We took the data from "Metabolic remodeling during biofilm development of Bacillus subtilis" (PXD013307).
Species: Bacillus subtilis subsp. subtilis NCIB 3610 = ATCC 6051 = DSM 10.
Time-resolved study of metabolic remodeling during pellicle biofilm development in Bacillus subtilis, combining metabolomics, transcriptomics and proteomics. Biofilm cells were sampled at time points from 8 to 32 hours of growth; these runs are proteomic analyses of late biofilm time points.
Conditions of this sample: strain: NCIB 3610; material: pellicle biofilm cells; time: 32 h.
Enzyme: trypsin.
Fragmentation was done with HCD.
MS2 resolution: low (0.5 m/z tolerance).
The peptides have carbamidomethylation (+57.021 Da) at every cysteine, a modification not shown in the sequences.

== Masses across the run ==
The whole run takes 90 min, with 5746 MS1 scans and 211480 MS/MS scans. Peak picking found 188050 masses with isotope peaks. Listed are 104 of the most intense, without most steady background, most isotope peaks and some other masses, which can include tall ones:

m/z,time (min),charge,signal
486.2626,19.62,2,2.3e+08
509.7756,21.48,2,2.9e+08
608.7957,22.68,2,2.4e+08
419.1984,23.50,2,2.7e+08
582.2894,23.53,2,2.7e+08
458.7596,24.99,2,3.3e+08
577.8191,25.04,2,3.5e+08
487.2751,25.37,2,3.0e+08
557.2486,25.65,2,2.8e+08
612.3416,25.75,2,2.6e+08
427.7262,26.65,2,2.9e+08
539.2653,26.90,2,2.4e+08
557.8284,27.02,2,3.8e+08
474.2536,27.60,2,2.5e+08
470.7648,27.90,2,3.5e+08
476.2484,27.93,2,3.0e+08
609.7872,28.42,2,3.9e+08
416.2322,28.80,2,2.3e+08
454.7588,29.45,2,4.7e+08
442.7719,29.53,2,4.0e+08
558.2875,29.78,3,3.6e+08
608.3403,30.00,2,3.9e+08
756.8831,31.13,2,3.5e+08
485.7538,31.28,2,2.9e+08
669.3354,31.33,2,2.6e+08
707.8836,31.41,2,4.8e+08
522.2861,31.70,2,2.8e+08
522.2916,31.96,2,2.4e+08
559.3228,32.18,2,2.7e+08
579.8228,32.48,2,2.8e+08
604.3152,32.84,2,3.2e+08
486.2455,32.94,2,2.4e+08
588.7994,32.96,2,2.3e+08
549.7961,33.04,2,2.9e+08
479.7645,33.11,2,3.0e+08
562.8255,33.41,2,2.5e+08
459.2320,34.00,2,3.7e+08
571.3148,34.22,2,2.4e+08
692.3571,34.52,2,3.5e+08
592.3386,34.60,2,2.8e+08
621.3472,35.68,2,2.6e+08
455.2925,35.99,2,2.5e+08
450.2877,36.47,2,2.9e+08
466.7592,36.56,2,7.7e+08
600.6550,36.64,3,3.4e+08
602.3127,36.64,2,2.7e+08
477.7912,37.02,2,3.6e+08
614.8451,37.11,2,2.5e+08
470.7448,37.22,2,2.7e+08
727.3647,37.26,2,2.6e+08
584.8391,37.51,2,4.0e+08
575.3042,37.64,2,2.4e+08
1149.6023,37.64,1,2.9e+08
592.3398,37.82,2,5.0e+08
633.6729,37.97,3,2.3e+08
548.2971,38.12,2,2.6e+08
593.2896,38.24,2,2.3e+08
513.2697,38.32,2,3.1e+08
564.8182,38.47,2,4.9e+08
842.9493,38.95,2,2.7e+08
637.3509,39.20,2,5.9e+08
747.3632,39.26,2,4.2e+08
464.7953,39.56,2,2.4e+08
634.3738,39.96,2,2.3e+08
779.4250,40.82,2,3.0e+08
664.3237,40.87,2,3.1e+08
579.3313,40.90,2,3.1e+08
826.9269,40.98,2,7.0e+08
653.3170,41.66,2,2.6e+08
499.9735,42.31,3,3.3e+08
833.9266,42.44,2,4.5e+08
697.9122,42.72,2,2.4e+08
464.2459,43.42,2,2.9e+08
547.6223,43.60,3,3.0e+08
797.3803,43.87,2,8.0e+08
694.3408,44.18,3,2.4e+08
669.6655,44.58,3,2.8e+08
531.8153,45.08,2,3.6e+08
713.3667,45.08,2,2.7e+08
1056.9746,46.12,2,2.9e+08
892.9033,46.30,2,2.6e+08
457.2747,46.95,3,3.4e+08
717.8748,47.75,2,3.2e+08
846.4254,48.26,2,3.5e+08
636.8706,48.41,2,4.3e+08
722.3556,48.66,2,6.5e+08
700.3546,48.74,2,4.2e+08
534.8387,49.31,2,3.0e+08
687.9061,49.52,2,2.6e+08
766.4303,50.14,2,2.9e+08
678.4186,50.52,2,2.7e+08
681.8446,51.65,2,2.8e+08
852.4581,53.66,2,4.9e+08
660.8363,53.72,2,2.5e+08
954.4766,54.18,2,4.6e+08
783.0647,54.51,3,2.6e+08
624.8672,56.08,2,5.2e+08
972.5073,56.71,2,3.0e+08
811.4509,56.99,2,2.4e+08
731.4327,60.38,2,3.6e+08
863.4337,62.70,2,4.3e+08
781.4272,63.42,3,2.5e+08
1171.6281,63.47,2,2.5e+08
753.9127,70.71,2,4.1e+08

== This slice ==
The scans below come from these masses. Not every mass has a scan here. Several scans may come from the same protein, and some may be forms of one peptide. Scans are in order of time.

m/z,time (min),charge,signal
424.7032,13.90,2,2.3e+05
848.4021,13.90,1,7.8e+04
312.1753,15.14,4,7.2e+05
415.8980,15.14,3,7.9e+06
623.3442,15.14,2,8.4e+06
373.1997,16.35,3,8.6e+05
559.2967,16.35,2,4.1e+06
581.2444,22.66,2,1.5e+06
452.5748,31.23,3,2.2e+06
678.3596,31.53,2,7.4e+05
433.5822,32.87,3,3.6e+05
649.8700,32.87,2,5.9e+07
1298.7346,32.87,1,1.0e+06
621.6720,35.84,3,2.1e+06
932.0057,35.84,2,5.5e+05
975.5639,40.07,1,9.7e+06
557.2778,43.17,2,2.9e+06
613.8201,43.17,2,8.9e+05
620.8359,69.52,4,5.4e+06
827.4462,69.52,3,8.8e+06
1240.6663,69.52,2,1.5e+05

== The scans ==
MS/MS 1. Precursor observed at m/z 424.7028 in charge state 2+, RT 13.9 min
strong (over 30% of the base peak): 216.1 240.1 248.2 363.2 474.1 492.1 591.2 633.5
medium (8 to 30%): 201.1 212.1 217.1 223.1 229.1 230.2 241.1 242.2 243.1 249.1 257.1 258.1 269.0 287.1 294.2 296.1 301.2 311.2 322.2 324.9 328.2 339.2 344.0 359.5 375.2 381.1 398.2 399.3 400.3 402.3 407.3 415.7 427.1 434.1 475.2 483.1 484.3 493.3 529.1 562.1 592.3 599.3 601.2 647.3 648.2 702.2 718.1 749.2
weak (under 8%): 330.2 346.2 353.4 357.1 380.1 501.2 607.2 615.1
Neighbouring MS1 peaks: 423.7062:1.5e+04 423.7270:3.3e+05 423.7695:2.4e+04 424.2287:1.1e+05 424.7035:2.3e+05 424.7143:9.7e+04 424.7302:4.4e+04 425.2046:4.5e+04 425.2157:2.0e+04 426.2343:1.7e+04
Likeliest peptide: EQVEDTK, 0.98
Protein: Negative regulator of genetic competence ClpC/MecB (clpC, P37571)
Assigned peaks:
b2-H2O 240.1
y2 248.2
b2 258.1
y5++ 296.1
b3-H2O 339.2
y3-NH3 346.2
b3 357.1
y3 363.2
precursor-H2O++ 415.7
y4 492.1
y4 13C 493.3
y5 591.2
y5 13C 592.3
b5 601.2
b6 702.2

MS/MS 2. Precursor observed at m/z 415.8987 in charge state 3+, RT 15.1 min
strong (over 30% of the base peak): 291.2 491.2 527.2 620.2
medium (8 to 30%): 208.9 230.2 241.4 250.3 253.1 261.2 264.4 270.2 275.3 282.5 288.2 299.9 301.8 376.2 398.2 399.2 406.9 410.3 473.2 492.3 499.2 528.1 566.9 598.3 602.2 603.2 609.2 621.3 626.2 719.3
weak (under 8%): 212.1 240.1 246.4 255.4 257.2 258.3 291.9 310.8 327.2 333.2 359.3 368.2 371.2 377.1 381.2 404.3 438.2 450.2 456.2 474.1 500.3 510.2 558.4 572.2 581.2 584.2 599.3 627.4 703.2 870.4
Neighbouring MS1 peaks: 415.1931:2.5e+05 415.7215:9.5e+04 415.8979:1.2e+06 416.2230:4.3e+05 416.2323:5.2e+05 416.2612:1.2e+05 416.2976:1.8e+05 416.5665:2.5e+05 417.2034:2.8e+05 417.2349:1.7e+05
Likeliest peptide: LREQVEDTKK, 0.99
Protein: Negative regulator of genetic competence ClpC/MecB (clpC, P37571)
Assigned peaks:
b2-NH3 253.1
y2-H2O 257.2
b4++ 264.4
b2 270.2
y2 275.3
y5++ 310.8
a3 371.2
y3 376.2
y3 13C 377.1
b3-H2O 381.2
b3 399.2
y4-H2O 473.2
y4-H2O 13C 474.1
y4 491.2
y4 13C 492.3
a4 499.2
b4-NH3 510.2
b4 527.2
b4 13C 528.1
y9++ 566.9
y5 620.2
y5 13C 621.3
b5 626.2
b5 13C 627.4
y6 719.3
b7 870.4

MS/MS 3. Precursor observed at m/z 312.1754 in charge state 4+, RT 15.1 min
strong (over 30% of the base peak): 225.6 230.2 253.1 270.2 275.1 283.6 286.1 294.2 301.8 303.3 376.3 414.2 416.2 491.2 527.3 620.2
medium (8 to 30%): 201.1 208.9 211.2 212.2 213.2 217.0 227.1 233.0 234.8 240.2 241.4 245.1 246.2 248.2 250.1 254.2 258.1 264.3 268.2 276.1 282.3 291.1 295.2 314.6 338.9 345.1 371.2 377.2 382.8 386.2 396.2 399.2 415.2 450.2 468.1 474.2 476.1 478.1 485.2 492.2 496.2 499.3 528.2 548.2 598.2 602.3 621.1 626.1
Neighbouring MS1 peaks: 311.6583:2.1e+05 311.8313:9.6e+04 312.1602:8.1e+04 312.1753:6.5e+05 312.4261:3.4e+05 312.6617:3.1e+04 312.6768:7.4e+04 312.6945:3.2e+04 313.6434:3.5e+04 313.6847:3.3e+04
The same neutral mass as scan 2, in a different charge state and at about the same time. Shared peaks include that scan's b2, b3, b4, y2, y3, y4 and y5.
Likeliest peptide: LREQVEDTKK, 0.99
Protein: Negative regulator of genetic competence ClpC/MecB (clpC, P37571)
Assigned peaks:
b2 270.2
y2 275.1
a3 371.2
y3 376.3
y3 13C 377.2
b3 399.2
y4 491.2
y4 13C 492.2
b4 527.3
b4 13C 528.2
y5 620.2
y5 13C 621.1

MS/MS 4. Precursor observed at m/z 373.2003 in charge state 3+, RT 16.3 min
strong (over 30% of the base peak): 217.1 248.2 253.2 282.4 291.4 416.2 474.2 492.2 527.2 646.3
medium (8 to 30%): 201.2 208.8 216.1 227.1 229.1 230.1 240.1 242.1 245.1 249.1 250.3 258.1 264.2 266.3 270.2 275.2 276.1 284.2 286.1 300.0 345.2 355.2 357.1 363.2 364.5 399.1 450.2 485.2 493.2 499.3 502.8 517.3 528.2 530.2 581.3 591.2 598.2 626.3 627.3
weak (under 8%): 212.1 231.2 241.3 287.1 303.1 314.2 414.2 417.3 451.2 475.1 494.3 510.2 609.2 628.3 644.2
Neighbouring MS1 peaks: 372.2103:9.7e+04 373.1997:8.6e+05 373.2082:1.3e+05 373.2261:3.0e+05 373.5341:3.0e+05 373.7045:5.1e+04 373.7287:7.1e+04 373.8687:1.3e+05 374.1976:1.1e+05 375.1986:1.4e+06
Relative to scan 3, this peptide measures about 128.09 Da lighter. Recurring here: scan 3's b2, b3 and b4. Shifted by that mass: scan 3's y3 to 248.2 (y2 here), y4 to 363.2 (y3 here), y5 to 492.2 (y4 here).
Likeliest peptide: LREQVEDTK, 0.99
Protein: Negative regulator of genetic competence ClpC/MecB (clpC, P37571)
Assigned peaks:
a2 242.1
y2 248.2
b4++ 264.2
b2 270.2
y3 363.2
b3 399.1
y4 492.2
y4 13C 493.2
y8++ 502.8
b4-NH3 510.2
b4 527.2
b4 13C 528.2
y5 591.2
b5 626.3

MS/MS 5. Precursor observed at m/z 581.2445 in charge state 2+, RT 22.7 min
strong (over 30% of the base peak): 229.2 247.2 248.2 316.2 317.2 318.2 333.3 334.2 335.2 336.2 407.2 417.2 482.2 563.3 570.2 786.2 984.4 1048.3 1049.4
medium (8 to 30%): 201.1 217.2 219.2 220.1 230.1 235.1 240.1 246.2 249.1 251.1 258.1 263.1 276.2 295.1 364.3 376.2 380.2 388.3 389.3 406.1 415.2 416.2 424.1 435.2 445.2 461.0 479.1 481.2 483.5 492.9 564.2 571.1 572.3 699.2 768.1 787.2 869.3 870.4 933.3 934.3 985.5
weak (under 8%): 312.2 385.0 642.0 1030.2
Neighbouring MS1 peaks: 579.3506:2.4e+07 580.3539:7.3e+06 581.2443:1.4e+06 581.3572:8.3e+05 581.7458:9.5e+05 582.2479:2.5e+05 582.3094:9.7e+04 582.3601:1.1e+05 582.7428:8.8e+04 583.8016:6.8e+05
Likeliest peptide: IDM(ox)SEYMEK, 0.80 / LDM(ox)SEYMEK, 0.20
Protein: Negative regulator of genetic competence ClpC/MecB (clpC, P37571) (or a close relative)
Assigned peaks, taking the likeliest candidate:
a2 201.1
b2 229.2
y2-H2O 258.1
y2 276.2
b3 376.2
y3 407.2
a4 435.2
b4-H2O 445.2
y4 570.2
y4 13C 571.1
y5 699.2
y6 786.2
y6 13C 787.2
y7 933.3
y7 13C 934.3
y8-H2O 1030.2
y8 1048.3
y8 13C 1049.4

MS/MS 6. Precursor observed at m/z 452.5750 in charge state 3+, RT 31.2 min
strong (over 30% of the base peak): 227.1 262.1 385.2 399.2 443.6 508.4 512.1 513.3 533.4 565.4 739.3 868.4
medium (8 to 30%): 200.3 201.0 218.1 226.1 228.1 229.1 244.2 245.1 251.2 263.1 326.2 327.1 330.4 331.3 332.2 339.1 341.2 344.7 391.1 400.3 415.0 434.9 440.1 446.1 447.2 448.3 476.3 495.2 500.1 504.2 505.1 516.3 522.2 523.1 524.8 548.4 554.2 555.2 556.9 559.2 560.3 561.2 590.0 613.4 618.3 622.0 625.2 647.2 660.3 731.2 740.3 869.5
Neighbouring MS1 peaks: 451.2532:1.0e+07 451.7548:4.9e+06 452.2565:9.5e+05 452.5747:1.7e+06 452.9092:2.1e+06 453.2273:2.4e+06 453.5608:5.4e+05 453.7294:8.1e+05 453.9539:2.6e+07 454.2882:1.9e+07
Likeliest peptide: LLNM(ox)ENILHSR, 0.99
Protein: Negative regulator of genetic competence ClpC/MecB (clpC, P37571)
Assigned peaks:
b2 227.1
y2 262.1
b3 341.2
y3 399.2
y3 13C 400.3
y7++ 434.9
y4-NH3 495.2
y8++ 508.4
y4 512.1
y9++ 565.4
y10++ 622.0
y5 625.2
b6 731.2
y6 739.3
y6 13C 740.3
y7 868.4
y7 13C 869.5

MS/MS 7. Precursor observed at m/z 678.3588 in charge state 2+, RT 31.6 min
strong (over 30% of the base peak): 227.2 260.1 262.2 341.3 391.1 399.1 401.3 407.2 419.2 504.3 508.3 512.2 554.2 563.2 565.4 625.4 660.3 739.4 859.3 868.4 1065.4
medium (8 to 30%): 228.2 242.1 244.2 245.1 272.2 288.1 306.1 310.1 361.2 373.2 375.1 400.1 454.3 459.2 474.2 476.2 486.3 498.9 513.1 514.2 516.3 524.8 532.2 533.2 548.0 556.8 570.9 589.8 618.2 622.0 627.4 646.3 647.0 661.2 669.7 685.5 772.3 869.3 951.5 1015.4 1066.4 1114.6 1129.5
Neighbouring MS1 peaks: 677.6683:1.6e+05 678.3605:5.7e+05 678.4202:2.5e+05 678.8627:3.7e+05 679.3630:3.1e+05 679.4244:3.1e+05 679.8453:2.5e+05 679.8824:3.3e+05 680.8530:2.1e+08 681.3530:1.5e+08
The same neutral mass as scan 6, at another charge and at about the same time. The peaks in common include that scan's y3, y4, y5, y6, y7, y8++, y9++ and y10++.
Likeliest peptide: LLNM(ox)ENILHSR, 0.99
Protein: Negative regulator of genetic competence ClpC/MecB (clpC, P37571)
Assigned peaks:
b2 227.2
y2-NH3 245.1
y2 262.2
b3 341.3
y3 399.1
y3 13C 400.1
y8++ 508.3
y4 512.2
y4 13C 513.1
y9++ 565.4
y10++ 622.0
y5 625.4
y6 739.4
y7 868.4
y7 13C 869.3
y8 1015.4
y9 1129.5

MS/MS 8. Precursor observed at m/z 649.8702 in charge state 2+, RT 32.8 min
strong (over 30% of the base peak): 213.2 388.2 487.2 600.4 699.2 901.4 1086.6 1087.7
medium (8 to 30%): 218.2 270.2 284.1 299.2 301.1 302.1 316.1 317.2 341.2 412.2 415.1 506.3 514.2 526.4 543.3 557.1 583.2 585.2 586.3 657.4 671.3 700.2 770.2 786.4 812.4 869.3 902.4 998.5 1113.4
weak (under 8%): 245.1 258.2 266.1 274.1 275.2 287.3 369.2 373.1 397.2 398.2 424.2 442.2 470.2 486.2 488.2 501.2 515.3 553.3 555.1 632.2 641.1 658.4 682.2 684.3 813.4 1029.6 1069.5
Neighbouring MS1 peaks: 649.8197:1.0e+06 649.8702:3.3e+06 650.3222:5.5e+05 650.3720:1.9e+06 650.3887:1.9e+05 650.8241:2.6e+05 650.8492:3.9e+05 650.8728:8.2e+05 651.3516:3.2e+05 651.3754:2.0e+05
Likeliest peptide: VIGQDEAVVAVAK, 0.99
Protein: Negative regulator of genetic competence ClpC/MecB (clpC, P37571)
Assigned peaks:
b2 213.2
y2 218.2
b3 270.2
y3-H2O 299.2
y3 317.2
y4 388.2
b4 398.2
y9-H2O++ 442.2
y5-NH3 470.2
y5 487.2
y5 13C 488.2
y10-H2O++ 506.3
y6 586.3
y12++ 600.4
y7 657.4
y7 13C 658.4
y8 786.4
b8 812.4
b8 13C 813.4
y9 901.4
y9 13C 902.4
y10 1029.6
y11-NH3 1069.5
y11 1086.6
y11 13C 1087.7

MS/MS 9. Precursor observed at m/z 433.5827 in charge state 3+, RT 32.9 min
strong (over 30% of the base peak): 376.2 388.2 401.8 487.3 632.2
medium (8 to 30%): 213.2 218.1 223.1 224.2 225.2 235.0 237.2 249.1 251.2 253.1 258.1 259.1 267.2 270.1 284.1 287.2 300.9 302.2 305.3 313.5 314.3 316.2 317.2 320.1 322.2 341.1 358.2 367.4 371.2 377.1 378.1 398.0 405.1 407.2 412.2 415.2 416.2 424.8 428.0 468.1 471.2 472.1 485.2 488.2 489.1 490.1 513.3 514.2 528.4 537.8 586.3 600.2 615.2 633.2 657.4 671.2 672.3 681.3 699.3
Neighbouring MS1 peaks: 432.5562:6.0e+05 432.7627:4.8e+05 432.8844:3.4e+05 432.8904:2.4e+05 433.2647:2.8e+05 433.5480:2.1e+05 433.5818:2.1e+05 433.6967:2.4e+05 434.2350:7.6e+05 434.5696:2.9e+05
Same neutral mass as scan 8, in a different charge state and at about the same time. The peaks in common include scan 8's b2, b3, y2, y3, y4, y5, y6 and y7.
Likeliest peptide: VIGQDEAVVAVAK, 0.99
Protein: Negative regulator of genetic competence ClpC/MecB (clpC, P37571)
Assigned peaks:
b2 213.2
y2 218.1
b3 270.1
y3 317.2
y4-NH3 371.2
y4 388.2
y5 487.3
y5 13C 488.2
b5 513.3
y6 586.3
y7 657.4

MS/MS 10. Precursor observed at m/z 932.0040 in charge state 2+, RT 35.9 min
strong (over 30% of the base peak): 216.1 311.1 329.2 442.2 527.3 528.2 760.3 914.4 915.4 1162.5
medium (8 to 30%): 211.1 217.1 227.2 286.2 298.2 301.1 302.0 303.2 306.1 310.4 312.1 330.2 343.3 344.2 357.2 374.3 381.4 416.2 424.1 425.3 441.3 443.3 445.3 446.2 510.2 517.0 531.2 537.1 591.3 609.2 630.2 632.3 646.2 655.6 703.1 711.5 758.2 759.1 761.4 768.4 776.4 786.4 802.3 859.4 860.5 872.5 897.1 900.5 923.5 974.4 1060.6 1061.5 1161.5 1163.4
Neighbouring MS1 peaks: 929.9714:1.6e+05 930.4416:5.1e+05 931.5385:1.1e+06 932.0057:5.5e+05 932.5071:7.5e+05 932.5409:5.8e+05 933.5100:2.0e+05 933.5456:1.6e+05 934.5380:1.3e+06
Likeliest peptide: NTILIM(ox)TSNVGASELKR, 0.99
Protein: Negative regulator of genetic competence ClpC/MecB (clpC, P37571)
Assigned peaks:
b2 216.1
a3 301.1
y2 303.2
b3-H2O 311.1
b3 329.2
y3 416.2
b4-NH3 425.3
b4 442.2
b4 13C 443.3
a5 or y4-H2O 527.3
y5 632.3
y13++ 711.5
y7 760.3
b7-NH3 786.4
y8 859.4
y8 13C 860.5
y10 1060.6
y11 1161.5

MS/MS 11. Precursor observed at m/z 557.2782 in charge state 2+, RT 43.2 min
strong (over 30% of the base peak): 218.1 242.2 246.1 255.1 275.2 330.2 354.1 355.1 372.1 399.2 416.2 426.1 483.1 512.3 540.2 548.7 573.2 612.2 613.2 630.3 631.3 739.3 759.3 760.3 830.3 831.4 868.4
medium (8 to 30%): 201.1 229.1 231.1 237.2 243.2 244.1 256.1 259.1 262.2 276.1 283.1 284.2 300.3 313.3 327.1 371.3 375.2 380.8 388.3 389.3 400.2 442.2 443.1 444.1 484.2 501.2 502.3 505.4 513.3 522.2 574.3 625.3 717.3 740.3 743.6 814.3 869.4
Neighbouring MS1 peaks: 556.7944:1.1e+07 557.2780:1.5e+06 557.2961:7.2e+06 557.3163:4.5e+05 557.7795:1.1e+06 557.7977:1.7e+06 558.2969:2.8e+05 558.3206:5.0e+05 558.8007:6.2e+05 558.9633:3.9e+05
Against scan 7, the neutral mass is about 242.16 Da lighter. Shared peaks include scan 7's y2, y3, y4, y5, y6 and y7.
Likeliest peptide: NMENILHSR, 0.99
Protein: Negative regulator of genetic competence ClpC/MecB (clpC, P37571)
Assigned peaks:
a2 218.1
b2-NH3 229.1
b2 246.1
y2 262.2
y5++ 313.3
b3 375.2
y3 399.2
y4 512.3
y4 13C 513.3
y5 625.3
y6 739.3
y6 13C 740.3
y7 868.4
y7 13C 869.4

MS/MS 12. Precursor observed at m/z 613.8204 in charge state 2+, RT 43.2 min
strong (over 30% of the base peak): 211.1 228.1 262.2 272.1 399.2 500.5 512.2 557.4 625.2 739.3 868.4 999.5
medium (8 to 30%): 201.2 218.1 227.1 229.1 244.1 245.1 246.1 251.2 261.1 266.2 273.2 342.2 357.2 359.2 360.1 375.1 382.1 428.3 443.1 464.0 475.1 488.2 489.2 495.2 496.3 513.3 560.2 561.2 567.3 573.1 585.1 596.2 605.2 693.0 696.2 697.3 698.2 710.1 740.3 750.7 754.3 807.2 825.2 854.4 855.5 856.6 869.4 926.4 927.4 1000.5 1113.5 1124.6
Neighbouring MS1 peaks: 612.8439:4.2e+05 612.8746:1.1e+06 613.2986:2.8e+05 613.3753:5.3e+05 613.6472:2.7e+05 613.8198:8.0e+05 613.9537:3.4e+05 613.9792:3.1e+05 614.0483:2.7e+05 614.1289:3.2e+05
Relative to scan 11, this peptide measures about 113.08 Da heavier. The two peak together, so the shorter may have broken off the longer in the ion source. The peaks in common include scan 11's y2, y3, y4, y5, y6 and y7. Shifted by that mass: that scan's b2 to 359.2 (b3 here), b3 to 488.2 (b4 here).
Likeliest peptide: LNMENILHSR, 0.99
Protein: Negative regulator of genetic competence ClpC/MecB (clpC, P37571)
Assigned peaks:
b2-NH3 211.1
b2 228.1
y2-H2O 244.1
y2-NH3 245.1
y2 262.2
b3-NH3 342.2
b3 359.2
y3-NH3 382.1
y3 399.2
b4 488.2
y4-NH3 495.2
y8++ 500.5
y4 512.2
y4 13C 513.3
y9++ 557.4
b5-NH3 585.1
y5 625.2
b6-H2O 697.3
b6-NH3 698.2
y6 739.3
y6 13C 740.3
y7 868.4
y7 13C 869.4
y8 999.5
y8 13C 1000.5
y9 1113.5

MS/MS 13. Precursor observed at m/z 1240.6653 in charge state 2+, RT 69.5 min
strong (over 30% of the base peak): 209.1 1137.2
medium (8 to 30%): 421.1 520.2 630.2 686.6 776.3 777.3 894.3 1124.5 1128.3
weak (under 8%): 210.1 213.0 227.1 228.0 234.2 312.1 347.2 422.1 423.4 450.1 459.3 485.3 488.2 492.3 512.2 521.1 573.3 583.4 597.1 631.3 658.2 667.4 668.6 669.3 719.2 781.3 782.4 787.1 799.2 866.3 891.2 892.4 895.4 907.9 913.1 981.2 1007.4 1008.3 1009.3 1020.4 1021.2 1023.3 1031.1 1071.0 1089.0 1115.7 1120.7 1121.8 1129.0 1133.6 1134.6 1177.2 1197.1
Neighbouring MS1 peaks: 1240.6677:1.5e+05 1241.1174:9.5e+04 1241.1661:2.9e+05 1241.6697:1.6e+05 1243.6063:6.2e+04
Likeliest peptide: AHPDVFNILLQVLEDGRLTDSK, 0.99
Protein: Negative regulator of genetic competence ClpC/MecB (clpC, P37571)
Assigned peaks:
b2 209.1
y2 234.2
b4 421.1
b4 13C 422.1
y4 450.1
a5 492.3
b5 520.2
b5 13C 521.1
b6 667.4
y7 776.3
b7 781.3
b8 894.3
b8 13C 895.4
y9 1020.4
b10 1120.7
b10 13C 1121.8
b20++ 1124.5
y10 1133.6
y10 13C 1134.6

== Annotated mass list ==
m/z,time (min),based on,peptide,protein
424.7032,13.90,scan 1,EQVEDTK,clpC
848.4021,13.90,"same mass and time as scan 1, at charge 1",EQVEDTK,clpC
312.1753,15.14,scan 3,LREQVEDTKK,clpC
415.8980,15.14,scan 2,LREQVEDTKK,clpC
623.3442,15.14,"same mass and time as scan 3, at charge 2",LREQVEDTKK,clpC
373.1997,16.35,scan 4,LREQVEDTK,clpC
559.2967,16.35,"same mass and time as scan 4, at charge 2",LREQVEDTK,clpC
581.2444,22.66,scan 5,IDM(ox)SEYMEK (I or L uncertain),clpC (or a close relative)
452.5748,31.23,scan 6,LLNM(ox)ENILHSR,clpC
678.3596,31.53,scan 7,LLNM(ox)ENILHSR,clpC
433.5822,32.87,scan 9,VIGQDEAVVAVAK,clpC
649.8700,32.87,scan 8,VIGQDEAVVAVAK,clpC
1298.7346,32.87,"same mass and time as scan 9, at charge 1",VIGQDEAVVAVAK,clpC
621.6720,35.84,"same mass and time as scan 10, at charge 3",NTILIM(ox)TSNVGASELKR,clpC
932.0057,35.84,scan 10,NTILIM(ox)TSNVGASELKR,clpC
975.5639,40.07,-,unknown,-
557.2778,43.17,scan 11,NMENILHSR,clpC
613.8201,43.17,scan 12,LNMENILHSR,clpC
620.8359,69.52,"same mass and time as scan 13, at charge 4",AHPDVFNILLQVLEDGRLTDSK,clpC
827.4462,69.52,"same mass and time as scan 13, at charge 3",AHPDVFNILLQVLEDGRLTDSK,clpC
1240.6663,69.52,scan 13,AHPDVFNILLQVLEDGRLTDSK,clpC

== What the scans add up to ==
- Scans 1, 2, 3, 4, 5, 6, 7, 8, 9, 10, 11, 12 and 13: 10 peptides of Negative regulator of genetic competence ClpC/MecB (clpC, P37571). These scans cover residues 449-458, 499-522, 572-580, 622-643 and 651-667 of its 810 residues. 1 of the peptides could also come from a close relative.